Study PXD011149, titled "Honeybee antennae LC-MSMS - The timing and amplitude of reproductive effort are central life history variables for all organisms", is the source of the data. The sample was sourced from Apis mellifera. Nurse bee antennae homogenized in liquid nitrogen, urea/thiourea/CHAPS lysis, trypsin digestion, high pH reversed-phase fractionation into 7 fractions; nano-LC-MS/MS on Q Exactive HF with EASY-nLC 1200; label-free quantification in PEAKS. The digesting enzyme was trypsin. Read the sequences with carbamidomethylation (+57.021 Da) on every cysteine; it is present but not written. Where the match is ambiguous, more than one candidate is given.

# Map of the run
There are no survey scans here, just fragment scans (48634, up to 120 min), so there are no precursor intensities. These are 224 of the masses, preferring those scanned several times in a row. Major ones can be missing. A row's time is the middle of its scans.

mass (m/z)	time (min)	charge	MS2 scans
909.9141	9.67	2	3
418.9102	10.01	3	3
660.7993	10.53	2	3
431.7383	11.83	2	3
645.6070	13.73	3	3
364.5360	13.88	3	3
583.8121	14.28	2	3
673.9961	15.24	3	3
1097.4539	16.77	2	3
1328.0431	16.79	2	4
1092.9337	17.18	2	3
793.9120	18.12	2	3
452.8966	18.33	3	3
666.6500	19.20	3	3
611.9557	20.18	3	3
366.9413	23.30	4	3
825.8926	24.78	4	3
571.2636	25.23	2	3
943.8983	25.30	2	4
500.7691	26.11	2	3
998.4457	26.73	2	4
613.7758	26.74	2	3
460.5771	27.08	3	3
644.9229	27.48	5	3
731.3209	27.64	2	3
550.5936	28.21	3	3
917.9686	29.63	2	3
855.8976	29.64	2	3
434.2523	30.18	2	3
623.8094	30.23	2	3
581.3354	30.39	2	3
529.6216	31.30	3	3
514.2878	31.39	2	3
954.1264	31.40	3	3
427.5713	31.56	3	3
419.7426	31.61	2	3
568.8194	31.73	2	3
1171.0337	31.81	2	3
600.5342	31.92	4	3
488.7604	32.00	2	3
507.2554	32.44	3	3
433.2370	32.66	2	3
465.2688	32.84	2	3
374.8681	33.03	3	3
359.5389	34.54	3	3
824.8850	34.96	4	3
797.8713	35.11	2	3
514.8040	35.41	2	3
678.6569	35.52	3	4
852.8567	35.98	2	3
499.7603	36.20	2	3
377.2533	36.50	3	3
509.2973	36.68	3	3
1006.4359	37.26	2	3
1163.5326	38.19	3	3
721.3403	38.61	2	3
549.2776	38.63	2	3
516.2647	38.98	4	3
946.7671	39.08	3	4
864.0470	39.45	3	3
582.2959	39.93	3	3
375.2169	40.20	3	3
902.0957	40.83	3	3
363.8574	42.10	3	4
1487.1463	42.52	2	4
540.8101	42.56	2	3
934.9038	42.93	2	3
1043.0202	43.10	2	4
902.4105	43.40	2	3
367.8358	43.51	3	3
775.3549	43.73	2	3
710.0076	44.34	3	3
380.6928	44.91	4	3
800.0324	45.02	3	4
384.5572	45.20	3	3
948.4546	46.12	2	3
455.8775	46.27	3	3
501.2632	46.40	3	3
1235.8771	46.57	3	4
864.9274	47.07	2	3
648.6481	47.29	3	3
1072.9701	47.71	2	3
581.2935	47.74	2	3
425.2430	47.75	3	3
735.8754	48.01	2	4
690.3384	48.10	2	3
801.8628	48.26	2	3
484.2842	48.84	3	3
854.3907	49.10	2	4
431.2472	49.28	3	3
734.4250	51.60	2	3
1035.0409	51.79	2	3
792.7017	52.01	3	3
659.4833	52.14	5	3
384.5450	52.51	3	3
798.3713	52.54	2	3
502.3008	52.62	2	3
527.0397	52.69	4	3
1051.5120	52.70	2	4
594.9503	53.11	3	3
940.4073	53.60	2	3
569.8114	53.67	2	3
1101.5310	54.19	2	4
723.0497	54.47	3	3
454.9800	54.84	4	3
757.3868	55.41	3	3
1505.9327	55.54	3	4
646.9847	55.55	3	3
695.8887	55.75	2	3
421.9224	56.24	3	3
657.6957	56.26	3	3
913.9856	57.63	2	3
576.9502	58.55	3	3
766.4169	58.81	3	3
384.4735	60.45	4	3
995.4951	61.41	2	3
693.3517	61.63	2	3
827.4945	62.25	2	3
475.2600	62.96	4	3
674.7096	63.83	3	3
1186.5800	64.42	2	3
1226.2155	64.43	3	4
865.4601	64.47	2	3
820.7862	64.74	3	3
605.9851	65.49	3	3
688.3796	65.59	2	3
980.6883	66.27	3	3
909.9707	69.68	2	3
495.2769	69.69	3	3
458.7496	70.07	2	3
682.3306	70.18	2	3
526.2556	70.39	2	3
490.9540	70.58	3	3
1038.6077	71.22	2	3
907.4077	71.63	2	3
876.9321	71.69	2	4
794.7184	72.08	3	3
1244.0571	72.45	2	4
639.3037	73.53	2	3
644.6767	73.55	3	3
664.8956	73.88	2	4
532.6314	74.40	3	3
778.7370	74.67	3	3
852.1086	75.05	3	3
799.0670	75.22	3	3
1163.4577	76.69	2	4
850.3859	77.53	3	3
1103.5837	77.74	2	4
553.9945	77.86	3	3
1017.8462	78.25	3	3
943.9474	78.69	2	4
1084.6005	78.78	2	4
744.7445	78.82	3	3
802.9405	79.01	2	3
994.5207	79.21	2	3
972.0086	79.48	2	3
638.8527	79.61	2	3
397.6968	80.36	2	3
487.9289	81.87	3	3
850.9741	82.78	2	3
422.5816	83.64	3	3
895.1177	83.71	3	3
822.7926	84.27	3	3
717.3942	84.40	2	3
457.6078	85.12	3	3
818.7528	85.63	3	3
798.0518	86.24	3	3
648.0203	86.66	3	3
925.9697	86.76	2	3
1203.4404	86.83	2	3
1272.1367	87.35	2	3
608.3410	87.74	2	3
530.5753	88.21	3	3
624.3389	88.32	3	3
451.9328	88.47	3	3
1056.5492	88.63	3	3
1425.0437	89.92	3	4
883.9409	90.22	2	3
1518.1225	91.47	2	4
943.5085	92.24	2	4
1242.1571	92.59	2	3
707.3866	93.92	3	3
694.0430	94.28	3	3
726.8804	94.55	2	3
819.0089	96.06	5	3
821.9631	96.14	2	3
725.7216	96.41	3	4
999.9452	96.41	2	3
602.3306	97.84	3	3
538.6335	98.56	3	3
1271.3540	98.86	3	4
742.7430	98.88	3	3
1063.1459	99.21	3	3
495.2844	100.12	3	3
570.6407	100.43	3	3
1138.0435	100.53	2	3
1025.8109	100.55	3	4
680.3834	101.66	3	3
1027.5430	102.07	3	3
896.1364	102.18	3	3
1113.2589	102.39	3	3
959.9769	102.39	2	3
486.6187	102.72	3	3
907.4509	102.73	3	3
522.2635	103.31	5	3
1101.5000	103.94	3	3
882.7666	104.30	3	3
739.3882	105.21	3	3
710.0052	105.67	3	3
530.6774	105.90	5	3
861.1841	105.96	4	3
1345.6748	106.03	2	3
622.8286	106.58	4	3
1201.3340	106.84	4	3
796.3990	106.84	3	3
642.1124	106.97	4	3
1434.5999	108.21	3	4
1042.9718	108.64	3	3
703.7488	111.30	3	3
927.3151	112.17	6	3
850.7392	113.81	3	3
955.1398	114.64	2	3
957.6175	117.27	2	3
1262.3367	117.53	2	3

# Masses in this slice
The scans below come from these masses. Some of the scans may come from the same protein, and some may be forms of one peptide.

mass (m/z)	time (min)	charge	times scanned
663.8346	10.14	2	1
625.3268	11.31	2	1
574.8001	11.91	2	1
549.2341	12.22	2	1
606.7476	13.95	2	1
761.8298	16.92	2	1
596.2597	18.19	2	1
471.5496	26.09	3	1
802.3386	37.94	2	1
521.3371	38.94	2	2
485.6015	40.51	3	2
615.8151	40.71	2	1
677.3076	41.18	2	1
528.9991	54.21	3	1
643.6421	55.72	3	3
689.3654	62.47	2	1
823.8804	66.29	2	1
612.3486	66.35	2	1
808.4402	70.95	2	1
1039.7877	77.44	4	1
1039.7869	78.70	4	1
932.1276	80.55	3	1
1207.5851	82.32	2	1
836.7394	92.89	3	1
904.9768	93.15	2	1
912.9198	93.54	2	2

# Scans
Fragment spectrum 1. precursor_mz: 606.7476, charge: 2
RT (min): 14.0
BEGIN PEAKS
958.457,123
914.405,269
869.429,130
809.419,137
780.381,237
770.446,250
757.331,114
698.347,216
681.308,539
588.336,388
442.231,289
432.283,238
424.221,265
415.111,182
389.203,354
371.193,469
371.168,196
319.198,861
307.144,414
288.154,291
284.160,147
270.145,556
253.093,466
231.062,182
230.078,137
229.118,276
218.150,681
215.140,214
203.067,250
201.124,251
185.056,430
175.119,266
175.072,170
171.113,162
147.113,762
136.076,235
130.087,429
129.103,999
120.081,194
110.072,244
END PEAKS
Candidate sequences:
1) DDDSVCTICK	secure
Protein: Prosaposin isoform X1 (408808, A0A7M7GQ60)
Ions assigned: {"y(1)-H2O": 129.103, "y(1)-NH3": 130.087, "y(1)": 147.113, "a(2)": 203.067, "b(2)": 231.062, "y(2)": 307.144, "b(4)-H2O": 415.111, "y(5)": 681.308, "y(6)": 780.381}

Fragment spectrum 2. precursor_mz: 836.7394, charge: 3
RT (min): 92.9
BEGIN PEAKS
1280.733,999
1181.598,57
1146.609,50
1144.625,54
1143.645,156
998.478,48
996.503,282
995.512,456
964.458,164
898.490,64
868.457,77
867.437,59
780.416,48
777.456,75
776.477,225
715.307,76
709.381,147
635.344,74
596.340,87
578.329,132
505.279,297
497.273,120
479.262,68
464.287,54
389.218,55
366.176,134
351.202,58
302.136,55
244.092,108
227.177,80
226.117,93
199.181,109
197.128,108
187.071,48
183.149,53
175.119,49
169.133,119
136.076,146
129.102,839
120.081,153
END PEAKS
Candidate sequences: unassigned

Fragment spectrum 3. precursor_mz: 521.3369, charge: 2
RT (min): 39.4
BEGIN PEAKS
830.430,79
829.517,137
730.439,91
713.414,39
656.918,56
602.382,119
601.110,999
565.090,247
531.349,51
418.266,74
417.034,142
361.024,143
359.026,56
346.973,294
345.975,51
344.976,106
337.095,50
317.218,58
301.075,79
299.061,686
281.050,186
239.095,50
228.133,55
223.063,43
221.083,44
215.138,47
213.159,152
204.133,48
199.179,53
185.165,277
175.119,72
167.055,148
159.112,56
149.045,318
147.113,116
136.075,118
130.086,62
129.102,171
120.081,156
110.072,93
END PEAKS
Candidate sequences:
1) VLVQALTLGK	secure
Protein: Division abnormally delayed protein isoform X1 (LOC552545, A0A7M7L2D6)
Ions assigned: {"y(1)-H2O": 129.102, "y(1)-NH3": 130.086, "y(1)": 147.113, "a(2)": 185.165, "y(2)": 204.133, "b(2)": 213.159, "y(3)": 317.218, "y(4)": 418.266, "y(5)": 531.349, "y(6)": 602.382, "y(7)-NH3": 713.414, "y(7)": 730.439, "y(8)": 829.517}

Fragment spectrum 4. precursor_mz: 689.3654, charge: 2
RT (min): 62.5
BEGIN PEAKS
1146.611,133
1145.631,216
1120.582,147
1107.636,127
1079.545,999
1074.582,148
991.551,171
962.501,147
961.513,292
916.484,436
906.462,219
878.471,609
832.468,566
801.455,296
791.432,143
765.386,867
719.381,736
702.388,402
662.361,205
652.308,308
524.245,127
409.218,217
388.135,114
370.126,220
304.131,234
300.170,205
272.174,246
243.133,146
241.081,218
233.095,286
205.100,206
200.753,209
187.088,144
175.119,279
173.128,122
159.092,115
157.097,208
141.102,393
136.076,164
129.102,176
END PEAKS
Candidate sequences:
1) TMALELGPYNIR	secure
Protein: L-xylulose reductase (413567, A0A7M7RAT5)
Ions assigned: {"Y immonium": 136.076, "y(1)": 175.119, "a(2)": 205.100, "b(2)": 233.095, "b(3)": 304.131, "y(5)": 662.361, "y(6)": 719.381, "y(7)": 832.468, "y(8)": 961.513, "y(10)": 1145.631}

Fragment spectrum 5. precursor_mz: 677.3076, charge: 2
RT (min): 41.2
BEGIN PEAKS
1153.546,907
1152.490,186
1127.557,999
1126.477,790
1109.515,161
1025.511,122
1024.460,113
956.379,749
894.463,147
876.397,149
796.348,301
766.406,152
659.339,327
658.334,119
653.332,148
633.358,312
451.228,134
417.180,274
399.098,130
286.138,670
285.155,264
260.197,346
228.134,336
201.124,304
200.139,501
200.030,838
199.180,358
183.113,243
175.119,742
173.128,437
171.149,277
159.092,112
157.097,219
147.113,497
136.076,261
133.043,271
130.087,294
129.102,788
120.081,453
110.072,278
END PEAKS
Candidate sequences:
1) NLGICTEDFER	secure
Protein: Uncharacterized protein LOC411248 isoform X1 (LOC411248, A0A7M7LMN6)
Ions assigned: {"F immonium": 120.081, "C(cam) immonium": 133.043, "y(1)": 175.119, "a(2)": 200.139, "b(2)": 228.134, "b(3)": 285.155, "y(3)": 451.228, "y(6)": 796.348, "y(7)": 956.379, "y(9)": 1126.477}

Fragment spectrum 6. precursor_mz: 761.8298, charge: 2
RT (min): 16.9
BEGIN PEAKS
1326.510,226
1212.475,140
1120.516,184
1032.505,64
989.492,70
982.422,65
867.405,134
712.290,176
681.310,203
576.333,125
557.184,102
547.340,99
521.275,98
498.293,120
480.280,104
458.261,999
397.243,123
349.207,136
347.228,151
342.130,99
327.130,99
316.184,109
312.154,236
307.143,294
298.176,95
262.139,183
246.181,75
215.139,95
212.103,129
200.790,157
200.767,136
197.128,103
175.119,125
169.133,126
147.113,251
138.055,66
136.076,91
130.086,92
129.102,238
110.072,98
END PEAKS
Against scan 1, this peptide measures about 310.16 Da heavier. Recurring here: scan 1's y(1), y(2) and y(5).
Candidate sequences:
1) VPNDDDSVCTICK	secure
Protein: Prosaposin isoform X1 (408808, A0A7M7GQ60)
Ions assigned: {"y(1)-H2O": 129.102, "y(1)-NH3": 130.086, "y(1)": 147.113, "a(2)": 169.133, "b(2)": 197.128, "y(2)": 307.143, "internal PND": 327.130, "y(4)": 521.275, "internal PNDDD": 557.184, "y(5)": 681.310, "y(12)^2+": 712.290, "y(7)": 867.405, "y(8)": 982.422, "y(10)": 1212.475, "y(11)": 1326.510}

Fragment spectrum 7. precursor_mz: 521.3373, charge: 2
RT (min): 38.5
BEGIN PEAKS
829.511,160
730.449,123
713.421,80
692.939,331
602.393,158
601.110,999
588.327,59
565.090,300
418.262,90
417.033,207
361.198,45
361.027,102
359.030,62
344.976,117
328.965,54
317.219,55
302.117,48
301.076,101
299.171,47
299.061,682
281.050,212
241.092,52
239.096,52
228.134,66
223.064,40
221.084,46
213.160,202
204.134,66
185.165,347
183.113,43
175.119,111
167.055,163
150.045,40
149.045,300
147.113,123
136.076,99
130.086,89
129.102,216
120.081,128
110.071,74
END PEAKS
The same precursor as scan 3. Recurring here: scan 3's b(2), y(1), y(2), y(3), y(4), y(6), y(7) and y(8).
Candidate sequences:
1) VLVQALTLGK	secure
Protein: Division abnormally delayed protein isoform X1 (LOC552545, A0A7M7L2D6)
Ions assigned: {"y(1)-H2O": 129.102, "y(1)-NH3": 130.086, "y(1)": 147.113, "a(2)": 185.165, "y(2)": 204.134, "b(2)": 213.160, "internal VQA": 299.171, "y(3)": 317.219, "y(4)": 418.262, "y(6)": 602.393, "y(7)-NH3": 713.421, "y(7)": 730.449, "y(8)": 829.511}

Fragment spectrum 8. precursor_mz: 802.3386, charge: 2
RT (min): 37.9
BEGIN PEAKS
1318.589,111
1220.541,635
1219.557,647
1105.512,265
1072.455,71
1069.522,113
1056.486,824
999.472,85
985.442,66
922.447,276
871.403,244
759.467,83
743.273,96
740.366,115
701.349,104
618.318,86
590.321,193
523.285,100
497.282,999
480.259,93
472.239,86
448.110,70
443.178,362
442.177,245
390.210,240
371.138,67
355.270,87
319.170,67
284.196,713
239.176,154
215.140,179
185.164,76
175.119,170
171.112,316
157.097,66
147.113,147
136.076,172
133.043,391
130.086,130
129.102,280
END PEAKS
Candidate sequences:
1) CDGDSFGNDIYNVK	probable
Protein: mRNA cap guanine-N(7) methyltransferase (LOC412277, A0A7M7LNW1)
Ions assigned: {"y(1)-H2O": 129.102, "y(1)-NH3": 130.086, "a(1)": 133.043, "Y immonium": 136.076, "y(1)": 147.113, "b(4)": 448.110, "y(4)": 523.285, "y(8)": 922.447, "y(9)": 1069.522}
Probably mixed in: VALVYGQMNEPPGAR (2+, m/z 801.41): b(2) 171.112, y(1) 175.119, b(3) 284.196, y(5) 497.282, y(7) 740.366, y(8) 871.403, y(10) 1056.486

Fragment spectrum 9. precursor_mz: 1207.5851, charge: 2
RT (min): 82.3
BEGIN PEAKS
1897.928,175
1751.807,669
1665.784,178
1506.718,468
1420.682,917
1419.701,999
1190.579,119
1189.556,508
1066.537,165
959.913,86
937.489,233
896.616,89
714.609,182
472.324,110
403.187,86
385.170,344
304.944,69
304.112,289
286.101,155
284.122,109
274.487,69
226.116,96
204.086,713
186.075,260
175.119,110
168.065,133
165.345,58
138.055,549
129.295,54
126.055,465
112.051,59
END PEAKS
Candidate sequences:
1) TDSVLFSGTSPQQEACYAALLR	probable
Protein: Division abnormally delayed protein isoform X1 (LOC552545, A0A7M7L2D6)
Ions assigned: {"y(1)": 175.119, "internal PQ": 226.116, "b(3)-H2O": 286.101, "b(3)": 304.112, "b(4)-H2O": 385.170, "b(4)": 403.187, "y(4)": 472.324, "y(8)": 937.489, "y(9)": 1066.537, "y(12)": 1419.701, "y(13)": 1506.718, "y(16)": 1751.807}

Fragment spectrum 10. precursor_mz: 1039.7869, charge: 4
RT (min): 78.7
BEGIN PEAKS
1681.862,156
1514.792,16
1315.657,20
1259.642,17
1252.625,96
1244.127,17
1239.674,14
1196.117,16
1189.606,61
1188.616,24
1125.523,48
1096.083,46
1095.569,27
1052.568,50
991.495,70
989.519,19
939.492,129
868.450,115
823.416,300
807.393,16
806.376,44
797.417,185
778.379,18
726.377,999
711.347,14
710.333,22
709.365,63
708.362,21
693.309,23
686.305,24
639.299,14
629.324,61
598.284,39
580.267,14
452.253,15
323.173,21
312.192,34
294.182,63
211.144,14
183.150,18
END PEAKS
Candidate sequences:
1) NPPQAMAIPAPTPVQQAVHIQGQEPLTASMLAAAPPQEQK	probable
Protein: Polyadenylate-binding protein (LOC412602, A0A7M7LMV6)
Ions assigned: {"internal IP-CO": 183.150, "internal IP": 211.144, "internal PLT-H2O": 294.182, "internal PLT": 312.192, "internal PPQ": 323.173, "y(5)": 629.324, "b(6)": 639.299, "b(7)-NH3": 693.309, "y(6)-H2O": 708.362, "y(6)-NH3": 709.365, "b(7)": 710.333, "y(6)": 726.377, "y(7)": 797.417, "b(8)-NH3": 806.376, "b(8)": 823.416, "y(8)": 868.450, "y(9)": 939.492, "b(10)": 991.495, "y(10)": 1052.568, "b(21)^2+": 1095.569, "b(12)": 1189.606, "b(24)-NH3^2+": 1244.127, "b(24)^2+": 1252.625}

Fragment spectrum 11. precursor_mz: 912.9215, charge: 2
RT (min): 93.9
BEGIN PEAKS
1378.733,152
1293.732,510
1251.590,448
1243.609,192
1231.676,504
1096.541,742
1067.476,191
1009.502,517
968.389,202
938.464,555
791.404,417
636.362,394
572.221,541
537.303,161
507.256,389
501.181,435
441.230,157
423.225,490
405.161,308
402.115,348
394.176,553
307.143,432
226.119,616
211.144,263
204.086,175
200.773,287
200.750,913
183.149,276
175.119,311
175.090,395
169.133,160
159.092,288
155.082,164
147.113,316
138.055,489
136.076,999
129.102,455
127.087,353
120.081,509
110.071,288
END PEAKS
Candidate sequences:
1) AMYDTFSAFGNILSCK	secure
Protein: Polyadenylate-binding protein (LOC412602, A0A7M7LMV6)
Ions assigned: {"F immonium": 120.081, "y(1)-H2O": 129.102, "Y immonium": 136.076, "y(1)": 147.113, "a(2)": 175.090, "y(2)": 307.143, "y(3)": 394.176, "y(4)": 507.256, "y(7)": 791.404, "y(8)": 938.464, "y(9)": 1009.502, "y(10)": 1096.541, "y(11)": 1243.609}

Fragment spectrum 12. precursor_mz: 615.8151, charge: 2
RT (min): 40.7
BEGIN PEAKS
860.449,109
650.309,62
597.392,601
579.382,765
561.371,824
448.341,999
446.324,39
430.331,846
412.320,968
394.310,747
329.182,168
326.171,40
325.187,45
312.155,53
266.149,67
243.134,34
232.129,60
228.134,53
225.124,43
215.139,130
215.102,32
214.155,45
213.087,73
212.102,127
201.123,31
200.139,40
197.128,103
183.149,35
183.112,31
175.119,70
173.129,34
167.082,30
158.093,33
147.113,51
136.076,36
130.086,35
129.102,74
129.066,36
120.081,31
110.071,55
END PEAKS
Candidate sequences:
1) QITLSETEPNV	uncertain
Protein: Prosaposin isoform X1 (408808, A0A7M7GQ60), if the peptide is right
Ions assigned: {"a(2)": 214.155, "y(2)-NH3": 215.102, "b(2)-NH3": 225.124, "y(2)": 232.129, "y(3)-NH3": 312.155, "b(3)-H2O": 325.187, "b(3)-NH3": 326.171, "y(3)": 329.182}

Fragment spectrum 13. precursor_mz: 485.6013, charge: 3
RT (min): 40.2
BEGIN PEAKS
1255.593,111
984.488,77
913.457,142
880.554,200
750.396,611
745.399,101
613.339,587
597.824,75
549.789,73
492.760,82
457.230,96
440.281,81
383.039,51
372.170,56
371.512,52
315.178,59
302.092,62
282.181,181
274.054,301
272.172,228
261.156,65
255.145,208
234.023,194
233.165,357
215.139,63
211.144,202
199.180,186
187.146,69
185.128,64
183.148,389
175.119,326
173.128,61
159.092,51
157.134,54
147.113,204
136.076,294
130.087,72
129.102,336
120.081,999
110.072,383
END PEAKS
Candidate sequences:
1) LFPIAYHGAVNPR	secure
Protein: Division abnormally delayed protein isoform X1 (LOC552545, A0A7M7L2D6)
Ions assigned: {"H immonium": 110.072, "F immonium": 120.081, "Y immonium": 136.076, "internal IA-CO": 157.134, "y(1)": 175.119, "internal PI-CO": 183.148, "internal IA": 185.128, "internal PI": 211.144, "a(2)": 233.165, "y(2)-NH3": 255.145, "b(2)": 261.156, "y(2)": 272.172, "internal PIA": 282.181, "y(8)^2+": 457.230, "y(9)^2+": 492.760, "y(11)^2+": 597.824, "y(6)": 613.339, "y(7)": 750.396, "y(8)": 913.457, "y(9)": 984.488}

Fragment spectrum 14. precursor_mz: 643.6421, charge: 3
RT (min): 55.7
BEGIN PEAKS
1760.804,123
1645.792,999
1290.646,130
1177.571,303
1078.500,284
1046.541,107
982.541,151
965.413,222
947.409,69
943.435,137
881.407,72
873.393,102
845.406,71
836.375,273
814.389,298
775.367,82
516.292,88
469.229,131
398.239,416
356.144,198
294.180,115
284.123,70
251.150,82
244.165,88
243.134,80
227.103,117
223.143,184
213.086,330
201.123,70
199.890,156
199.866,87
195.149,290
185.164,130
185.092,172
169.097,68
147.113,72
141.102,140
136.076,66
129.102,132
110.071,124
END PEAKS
Candidate sequences:
1) ISDAIMHAMTDGPALEEK	uncertain
Protein: Division abnormally delayed protein isoform X1 (LOC552545, A0A7M7L2D6), if the peptide is right
Ions assigned: {"H immonium": 110.071, "y(1)-H2O": 129.102, "y(1)": 147.113, "b(2)": 201.123}

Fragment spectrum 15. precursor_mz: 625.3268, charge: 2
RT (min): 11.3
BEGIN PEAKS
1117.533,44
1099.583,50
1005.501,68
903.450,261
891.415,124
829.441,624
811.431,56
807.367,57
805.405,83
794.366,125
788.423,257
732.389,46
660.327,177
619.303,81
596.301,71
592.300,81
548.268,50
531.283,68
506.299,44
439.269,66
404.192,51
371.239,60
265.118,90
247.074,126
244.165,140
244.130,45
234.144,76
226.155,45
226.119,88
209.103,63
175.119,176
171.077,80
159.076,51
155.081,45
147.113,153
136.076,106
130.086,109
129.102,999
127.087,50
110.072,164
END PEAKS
Candidate sequences:
1) EYKPLANAESK	secure
Protein: Uncharacterized protein LOC411248 isoform X1 (LOC411248, A0A7M7LMN6)
Ions assigned: {"y(1)-H2O": 129.102, "y(1)-NH3": 130.086, "Y immonium": 136.076, "y(1)": 147.113, "y(2)": 234.144, "a(2)": 265.118, "y(5)": 548.268, "internal PLANAE": 596.301, "y(6)": 619.303, "y(7)": 732.389, "y(8)-H2O": 811.431, "y(8)": 829.441}

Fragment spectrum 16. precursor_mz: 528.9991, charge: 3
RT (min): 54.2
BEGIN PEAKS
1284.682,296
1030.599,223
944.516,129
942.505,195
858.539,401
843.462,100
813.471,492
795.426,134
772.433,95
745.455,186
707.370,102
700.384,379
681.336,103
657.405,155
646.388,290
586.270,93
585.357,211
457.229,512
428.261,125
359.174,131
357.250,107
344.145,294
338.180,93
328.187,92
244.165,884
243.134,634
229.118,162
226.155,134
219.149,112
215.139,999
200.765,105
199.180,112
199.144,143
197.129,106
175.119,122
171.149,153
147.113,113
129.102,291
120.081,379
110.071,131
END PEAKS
Candidate sequences:
1) IIVTKPLYVALAQR	uncertain
Protein: Polyadenylate-binding protein (LOC412602, A0A7M7LMV6), if the peptide is right
Ions assigned: {"y(1)": 175.119, "a(2)": 199.180, "y(6)": 657.405, "y(9)": 1030.599}

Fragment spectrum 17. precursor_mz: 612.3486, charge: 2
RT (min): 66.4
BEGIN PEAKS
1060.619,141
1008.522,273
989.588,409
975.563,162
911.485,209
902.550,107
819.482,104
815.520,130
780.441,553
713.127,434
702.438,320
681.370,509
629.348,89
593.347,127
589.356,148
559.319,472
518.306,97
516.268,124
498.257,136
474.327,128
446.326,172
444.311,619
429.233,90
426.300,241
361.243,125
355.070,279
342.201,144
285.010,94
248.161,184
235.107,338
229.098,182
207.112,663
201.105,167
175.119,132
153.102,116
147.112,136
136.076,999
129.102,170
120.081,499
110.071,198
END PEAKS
Candidate sequences:
1) YASSIIDIITK	secure
Protein: Prosaposin isoform X1 (408808, A0A7M7GQ60)
Ions assigned: {"y(1)-H2O": 129.102, "Y immonium": 136.076, "y(1)": 147.112, "a(2)": 207.112, "b(2)": 235.107, "y(2)": 248.161, "internal IID": 342.201, "y(3)": 361.243, "internal SIID": 429.233, "y(4)": 474.327, "y(5)": 589.356, "y(6)": 702.438, "y(7)": 815.520, "y(8)": 902.550, "y(9)": 989.588, "y(10)": 1060.619}

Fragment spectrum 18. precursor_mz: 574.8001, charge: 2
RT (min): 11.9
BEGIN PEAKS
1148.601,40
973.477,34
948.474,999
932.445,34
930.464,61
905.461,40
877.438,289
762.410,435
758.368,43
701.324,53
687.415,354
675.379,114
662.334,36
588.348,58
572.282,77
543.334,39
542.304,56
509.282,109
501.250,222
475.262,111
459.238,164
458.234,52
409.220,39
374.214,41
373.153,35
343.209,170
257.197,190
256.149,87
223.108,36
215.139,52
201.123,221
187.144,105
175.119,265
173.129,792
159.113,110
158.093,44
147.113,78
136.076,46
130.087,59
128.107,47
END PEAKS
Candidate sequences:
1) TVADSSLTAQR	secure
Protein: Division abnormally delayed protein isoform X1 (LOC552545, A0A7M7L2D6)
Ions assigned: {"y(1)-NH3": 158.093, "a(2)": 173.129, "y(1)": 175.119, "internal LT-CO": 187.144, "b(2)": 201.123, "internal LT": 215.139, "y(3)": 374.214, "y(4)-NH3": 458.234, "y(4)": 475.262, "y(5)": 588.348, "y(6)": 675.379, "y(7)": 762.410, "y(8)": 877.438, "y(9)-H2O": 930.464, "y(9)": 948.474}

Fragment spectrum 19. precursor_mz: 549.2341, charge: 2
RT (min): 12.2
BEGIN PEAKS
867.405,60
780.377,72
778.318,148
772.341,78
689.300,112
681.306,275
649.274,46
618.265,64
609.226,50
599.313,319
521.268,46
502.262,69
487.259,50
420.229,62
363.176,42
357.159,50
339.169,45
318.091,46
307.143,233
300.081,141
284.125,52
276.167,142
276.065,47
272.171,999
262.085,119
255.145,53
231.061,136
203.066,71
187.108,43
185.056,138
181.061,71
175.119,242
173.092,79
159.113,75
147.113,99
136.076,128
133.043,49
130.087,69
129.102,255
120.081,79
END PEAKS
Against scan 1, this peptide measures about 115.03 Da lighter. Shared peaks include scan 1's b(2), y(1), y(2), y(5) and y(6).
Candidate sequences:
1) DDSVCTICK	secure
Protein: Prosaposin isoform X1 (408808, A0A7M7GQ60)
Ions assigned: {"y(1)-H2O": 129.102, "y(1)-NH3": 130.087, "C(cam) immonium": 133.043, "y(1)": 147.113, "a(2)": 203.066, "b(2)": 231.061, "b(3)-H2O": 300.081, "y(2)": 307.143, "b(3)": 318.091, "y(3)": 420.229, "y(4)": 521.268, "y(5)": 681.306, "y(6)": 780.377, "y(7)": 867.405}

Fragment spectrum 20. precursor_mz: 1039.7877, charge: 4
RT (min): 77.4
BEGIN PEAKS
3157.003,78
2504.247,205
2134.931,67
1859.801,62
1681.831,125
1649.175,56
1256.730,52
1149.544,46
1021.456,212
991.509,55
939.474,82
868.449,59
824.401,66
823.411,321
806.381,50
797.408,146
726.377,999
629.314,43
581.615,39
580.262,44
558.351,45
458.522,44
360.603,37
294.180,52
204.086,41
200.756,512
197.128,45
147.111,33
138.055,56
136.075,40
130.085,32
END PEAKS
Same precursor as scan 10. The peaks in common include scan 10's b(8), b(10), y(5), y(6), y(7), y(8) and y(9).
Candidate sequences:
1) NPPQAMAIPAPTPVQQAVHIQGQEPLTASMLAAAPPQEQK	uncertain
Protein: Polyadenylate-binding protein (LOC412602, A0A7M7LMV6), if the peptide is right
Ions assigned: {"y(1)-NH3": 130.085, "y(1)": 147.111, "internal PV": 197.128, "y(5)": 629.314, "y(6)": 726.377, "y(7)": 797.408, "b(8)-NH3": 806.381, "b(8)": 823.411, "y(8)": 868.449, "y(9)": 939.474, "b(10)": 991.509, "b(24)": 2504.247}

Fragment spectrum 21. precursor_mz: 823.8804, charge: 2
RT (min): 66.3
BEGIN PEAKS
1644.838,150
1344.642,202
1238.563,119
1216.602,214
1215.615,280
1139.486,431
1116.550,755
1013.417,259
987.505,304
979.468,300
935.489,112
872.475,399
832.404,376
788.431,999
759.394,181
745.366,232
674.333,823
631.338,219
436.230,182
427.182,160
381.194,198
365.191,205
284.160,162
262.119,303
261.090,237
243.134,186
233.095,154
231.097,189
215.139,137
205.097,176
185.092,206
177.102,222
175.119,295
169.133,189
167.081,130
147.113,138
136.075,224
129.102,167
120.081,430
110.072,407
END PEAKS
Candidate sequences:
1) GFGFVCFSAPEEATK	secure
Protein: Polyadenylate-binding protein (LOC412602, A0A7M7LMV6)
Ions assigned: {"F immonium": 120.081, "y(1)-H2O": 129.102, "y(1)": 147.113, "a(2)": 177.102, "b(2)": 205.097, "b(3)": 262.119, "internal APEE": 427.182, "y(6)": 674.333, "y(7)": 745.366, "y(8)": 832.404, "y(9)": 979.468, "y(10)": 1139.486, "y(11)": 1238.563}
Probably mixed in: LSTEVEDLQIEVDR (2+, m/z 823.42): y(1) 175.119, y(5) 631.338, y(6) 759.394, y(7) 872.475, y(8) 987.505, y(9) 1116.550, y(10) 1215.615

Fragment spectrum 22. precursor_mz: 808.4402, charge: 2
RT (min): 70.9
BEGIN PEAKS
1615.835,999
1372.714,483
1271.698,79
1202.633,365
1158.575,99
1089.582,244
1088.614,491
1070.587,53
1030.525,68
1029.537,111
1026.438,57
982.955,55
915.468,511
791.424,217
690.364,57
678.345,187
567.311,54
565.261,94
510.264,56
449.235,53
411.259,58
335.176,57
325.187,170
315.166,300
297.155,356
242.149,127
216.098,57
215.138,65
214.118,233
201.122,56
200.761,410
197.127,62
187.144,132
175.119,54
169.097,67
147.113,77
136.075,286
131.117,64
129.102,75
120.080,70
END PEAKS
Candidate sequences:
1) VNTVNPTVILTEMGK	secure
Protein: L-xylulose reductase (413567, A0A7M7RAT5)
Ions assigned: {"y(1)-H2O": 129.102, "y(1)": 147.113, "b(2)": 214.118, "b(3)-H2O": 297.155, "b(3)": 315.166, "y(3)": 335.176, "internal PTVI": 411.259, "b(5)-H2O": 510.264, "y(5)": 565.261, "y(6)": 678.345, "y(7)": 791.424, "y(10)-H2O": 1070.587, "y(10)": 1088.614, "y(11)": 1202.633}

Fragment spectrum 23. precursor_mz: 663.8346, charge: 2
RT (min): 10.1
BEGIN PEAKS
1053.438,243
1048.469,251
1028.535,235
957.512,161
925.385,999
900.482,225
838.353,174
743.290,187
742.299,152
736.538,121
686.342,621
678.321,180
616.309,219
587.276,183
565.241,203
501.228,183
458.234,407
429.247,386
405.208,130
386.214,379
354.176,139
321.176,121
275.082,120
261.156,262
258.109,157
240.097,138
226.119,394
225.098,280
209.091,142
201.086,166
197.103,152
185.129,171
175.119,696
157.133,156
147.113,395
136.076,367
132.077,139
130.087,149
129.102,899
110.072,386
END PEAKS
Candidate sequences:
1) IADNNIVEHSSK	secure
Protein: (E3-independent) E2 ubiquitin-conjugating enzyme UBE2O (724799, A0A7M7GK06)
Ions assigned: {"H immonium": 110.072, "y(1)-H2O": 129.102, "y(1)-NH3": 130.087, "y(1)": 147.113, "a(2)": 157.133, "b(2)": 185.129, "y(3)": 321.176, "y(4)": 458.234, "y(5)": 587.276, "y(6)": 686.342}

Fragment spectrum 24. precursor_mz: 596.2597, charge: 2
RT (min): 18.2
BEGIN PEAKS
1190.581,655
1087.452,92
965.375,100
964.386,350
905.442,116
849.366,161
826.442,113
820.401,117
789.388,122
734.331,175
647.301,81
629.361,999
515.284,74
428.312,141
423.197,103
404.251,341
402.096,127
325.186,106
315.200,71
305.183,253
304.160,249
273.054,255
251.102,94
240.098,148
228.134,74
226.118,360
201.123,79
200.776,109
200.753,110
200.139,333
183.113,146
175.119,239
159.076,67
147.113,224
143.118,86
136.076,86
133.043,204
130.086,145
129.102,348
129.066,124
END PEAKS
Candidate sequences:
1) NLDDSIDDER	secure
Protein: Polyadenylate-binding protein (LOC412602, A0A7M7LMV6)
Ions assigned: {"y(1)": 175.119, "a(2)": 200.139, "b(2)": 228.134, "y(2)": 304.160, "y(5)": 647.301, "y(6)": 734.331, "y(7)": 849.366, "y(8)": 964.386}

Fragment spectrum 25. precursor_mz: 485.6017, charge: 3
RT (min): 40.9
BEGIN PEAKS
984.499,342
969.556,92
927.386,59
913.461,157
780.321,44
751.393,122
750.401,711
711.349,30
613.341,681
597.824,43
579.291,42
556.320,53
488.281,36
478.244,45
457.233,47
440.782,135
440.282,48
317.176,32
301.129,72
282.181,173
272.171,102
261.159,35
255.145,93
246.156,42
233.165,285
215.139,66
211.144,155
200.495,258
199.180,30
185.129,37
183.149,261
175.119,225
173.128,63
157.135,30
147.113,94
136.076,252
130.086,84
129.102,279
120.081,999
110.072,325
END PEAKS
The same precursor as scan 13. Recurring here: that scan's y(1), y(2), y(6), y(7), y(8), y(8)^2+, y(9) and y(11)^2+.
Candidate sequences:
1) LFPIAYHGAVNPR	secure
Protein: Division abnormally delayed protein isoform X1 (LOC552545, A0A7M7L2D6)
Ions assigned: {"H immonium": 110.072, "F immonium": 120.081, "Y immonium": 136.076, "internal IA-CO": 157.135, "y(1)": 175.119, "internal PI-CO": 183.149, "internal IA": 185.129, "internal PI": 211.144, "a(2)": 233.165, "y(2)-NH3": 255.145, "b(2)": 261.159, "y(2)": 272.171, "internal PIA": 282.181, "internal YH": 301.129, "y(8)^2+": 457.233, "y(5)": 556.320, "y(11)^2+": 597.824, "y(6)": 613.341, "y(7)": 750.401, "y(8)": 913.461, "y(9)": 984.499}

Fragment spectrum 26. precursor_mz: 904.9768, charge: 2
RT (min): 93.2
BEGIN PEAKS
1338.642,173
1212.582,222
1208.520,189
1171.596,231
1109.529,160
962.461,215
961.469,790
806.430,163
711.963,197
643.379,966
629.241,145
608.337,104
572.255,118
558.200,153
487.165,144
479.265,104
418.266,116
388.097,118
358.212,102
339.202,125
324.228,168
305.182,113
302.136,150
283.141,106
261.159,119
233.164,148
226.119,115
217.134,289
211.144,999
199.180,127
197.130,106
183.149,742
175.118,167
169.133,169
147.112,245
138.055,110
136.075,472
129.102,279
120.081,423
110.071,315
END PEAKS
Candidate sequences:
1) LFPLIQCMYPQLTGK	secure
Protein: Polyadenylate-binding protein (LOC412602, A0A7M7LMV6)
Ions assigned: {"F immonium": 120.081, "y(1)-H2O": 129.102, "Y immonium": 136.075, "y(1)": 147.112, "a(2)": 233.164, "b(2)": 261.159, "y(3)": 305.182, "internal PLI": 324.228, "internal PQL": 339.202, "b(3)": 358.212, "y(4)": 418.266, "y(6)": 643.379, "y(7)": 806.430, "y(10)-NH3": 1208.520, "y(11)": 1338.642}

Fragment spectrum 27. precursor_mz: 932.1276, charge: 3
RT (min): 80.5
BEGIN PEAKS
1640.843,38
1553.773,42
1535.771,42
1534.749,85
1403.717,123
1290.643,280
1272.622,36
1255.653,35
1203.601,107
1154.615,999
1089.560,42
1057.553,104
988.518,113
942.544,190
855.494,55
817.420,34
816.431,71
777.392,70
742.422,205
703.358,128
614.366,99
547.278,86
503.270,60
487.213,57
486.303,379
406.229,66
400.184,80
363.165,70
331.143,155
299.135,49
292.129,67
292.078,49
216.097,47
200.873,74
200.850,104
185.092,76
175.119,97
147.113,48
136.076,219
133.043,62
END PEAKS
Candidate sequences:
1) ALYQAMVDYVSPSNTPDSLQQPLTR	secure
Protein: Division abnormally delayed protein isoform X1 (LOC552545, A0A7M7L2D6)
Ions assigned: {"Y immonium": 136.076, "y(1)": 175.119, "internal SP": 185.092, "internal NT": 216.097, "internal YQ": 292.129, "internal PSN": 299.135, "internal YQA": 363.165, "internal PSNT": 400.184, "y(4)": 486.303, "b(5)": 547.278, "y(5)": 614.366, "y(6)": 742.422, "b(7)": 777.392, "y(7)": 855.494, "y(8)": 942.544, "y(9)": 1057.553, "y(10)": 1154.615, "y(11)": 1255.653, "y(14)-H2O": 1535.771, "y(14)": 1553.773, "y(15)": 1640.843}
Probably mixed in: AVCMLSNTTAIAEAWAR (2+, m/z 932.96): b(3) 331.143, y(4) 503.270, y(7) 816.431, y(9) 988.518, y(10) 1089.560, y(12) 1290.643, y(13) 1403.717

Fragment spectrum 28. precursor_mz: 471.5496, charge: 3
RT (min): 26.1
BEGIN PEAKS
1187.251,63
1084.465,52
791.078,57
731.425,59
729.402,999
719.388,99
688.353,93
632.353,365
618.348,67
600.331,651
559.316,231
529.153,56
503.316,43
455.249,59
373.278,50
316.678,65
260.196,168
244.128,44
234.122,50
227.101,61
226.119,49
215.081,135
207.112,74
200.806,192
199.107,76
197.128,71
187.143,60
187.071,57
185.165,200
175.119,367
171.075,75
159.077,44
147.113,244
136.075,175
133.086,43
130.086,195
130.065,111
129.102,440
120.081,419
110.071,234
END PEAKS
Candidate sequences:
1) NFGEDMTDDKLK	probable
Protein: Polyadenylate-binding protein (LOC412602, A0A7M7LMV6)
Ions assigned: {"F immonium": 120.081, "y(1)-H2O": 129.102, "y(1)-NH3": 130.086, "y(1)": 147.113, "a(2)": 234.122, "y(2)": 260.196, "y(4)": 503.316, "y(5)-H2O": 600.331, "y(5)": 618.348, "y(6)": 719.388}

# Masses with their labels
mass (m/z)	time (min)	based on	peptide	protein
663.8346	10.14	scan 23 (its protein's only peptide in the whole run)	IADNNIVEHSSK	(E3-independent) E2 ubiquitin-conjugating enzyme UBE2O (A0A7M7GK06) (rests on one peptide)
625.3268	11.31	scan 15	EYKPLANAESK	Uncharacterized protein LOC411248 isoform X1 (A0A7M7LMN6)
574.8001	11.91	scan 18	TVADSSLTAQR	Division abnormally delayed protein isoform X1 (A0A7M7L2D6)
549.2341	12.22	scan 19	DDSVCTICK	Prosaposin isoform X1 (A0A7M7GQ60)
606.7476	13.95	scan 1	DDDSVCTICK	Prosaposin isoform X1 (A0A7M7GQ60)
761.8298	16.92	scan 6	VPNDDDSVCTICK	Prosaposin isoform X1 (A0A7M7GQ60)
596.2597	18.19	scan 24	NLDDSIDDER	Polyadenylate-binding protein (A0A7M7LMV6)
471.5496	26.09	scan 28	NFGEDMTDDKLK	Polyadenylate-binding protein (A0A7M7LMV6)
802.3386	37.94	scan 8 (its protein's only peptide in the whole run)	CDGDSFGNDIYNVK	mRNA cap guanine-N(7) methyltransferase (A0A7M7LNW1) (rests on one peptide)
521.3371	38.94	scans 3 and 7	VLVQALTLGK	Division abnormally delayed protein isoform X1 (A0A7M7L2D6)
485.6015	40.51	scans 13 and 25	LFPIAYHGAVNPR	Division abnormally delayed protein isoform X1 (A0A7M7L2D6)
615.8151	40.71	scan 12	QITLSETEPNV (uncertain)	Prosaposin isoform X1 (A0A7M7GQ60), if the peptide is right
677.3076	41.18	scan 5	NLGICTEDFER	Uncharacterized protein LOC411248 isoform X1 (A0A7M7LMN6)
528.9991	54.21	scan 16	IIVTKPLYVALAQR (uncertain)	Polyadenylate-binding protein (A0A7M7LMV6), if the peptide is right
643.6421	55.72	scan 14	ISDAIMHAMTDGPALEEK (only a guess)	Division abnormally delayed protein isoform X1 (A0A7M7L2D6), if the peptide is right
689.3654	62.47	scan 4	TMALELGPYNIR	L-xylulose reductase (A0A7M7RAT5)
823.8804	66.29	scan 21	GFGFVCFSAPEEATK	Polyadenylate-binding protein (A0A7M7LMV6)
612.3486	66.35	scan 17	YASSIIDIITK	Prosaposin isoform X1 (A0A7M7GQ60)
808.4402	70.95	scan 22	VNTVNPTVILTEMGK	L-xylulose reductase (A0A7M7RAT5)
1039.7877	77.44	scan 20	NPPQAMAIPAPTPVQQAVHIQGQEPLTASMLAAAPPQEQK (uncertain)	Polyadenylate-binding protein (A0A7M7LMV6), if the peptide is right
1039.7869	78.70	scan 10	NPPQAMAIPAPTPVQQAVHIQGQEPLTASMLAAAPPQEQK	Polyadenylate-binding protein (A0A7M7LMV6)
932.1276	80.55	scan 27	ALYQAMVDYVSPSNTPDSLQQPLTR	Division abnormally delayed protein isoform X1 (A0A7M7L2D6)
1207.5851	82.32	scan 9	TDSVLFSGTSPQQEACYAALLR	Division abnormally delayed protein isoform X1 (A0A7M7L2D6)
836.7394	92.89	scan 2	unknown	-
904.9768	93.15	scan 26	LFPLIQCMYPQLTGK	Polyadenylate-binding protein (A0A7M7LMV6)
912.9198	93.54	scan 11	AMYDTFSAFGNILSCK	Polyadenylate-binding protein (A0A7M7LMV6)

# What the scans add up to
- Scans 1, 6, 17 and 19: 4 peptides of Prosaposin isoform X1 (408808, A0A7M7GQ60). These scans cover residues 69-81 and 706-716 of its 887 residues. Scan 12 may belong here too.
- Scans 3, 7, 9, 13, 18, 25 and 27: 5 peptides of Division abnormally delayed protein isoform X1 (LOC552545, A0A7M7L2D6). These scans cover residues 160-184, 198-210, 254-263, 269-290 and 487-497 of its 639 residues. Scan 14 may belong here too.
- Scans 4 and 22: 2 peptides of L-xylulose reductase (413567, A0A7M7RAT5). These scans cover residues 162-188 of its 244 residues.
- Scans 5 and 15: 2 peptides of Uncharacterized protein LOC411248 isoform X1 (LOC411248, A0A7M7LMN6). These scans cover residues 1454-1464 and 1819-1829 of its 1954 residues.
- Scans 10, 11, 21, 24, 26 and 28: 6 peptides of Polyadenylate-binding protein (LOC412602, A0A7M7LMV6). These scans cover residues 114-129, 198-209, 302-311, 336-350, 522-561 and 568-582 of its 630 residues. Scans 16 and 20 may belong here too.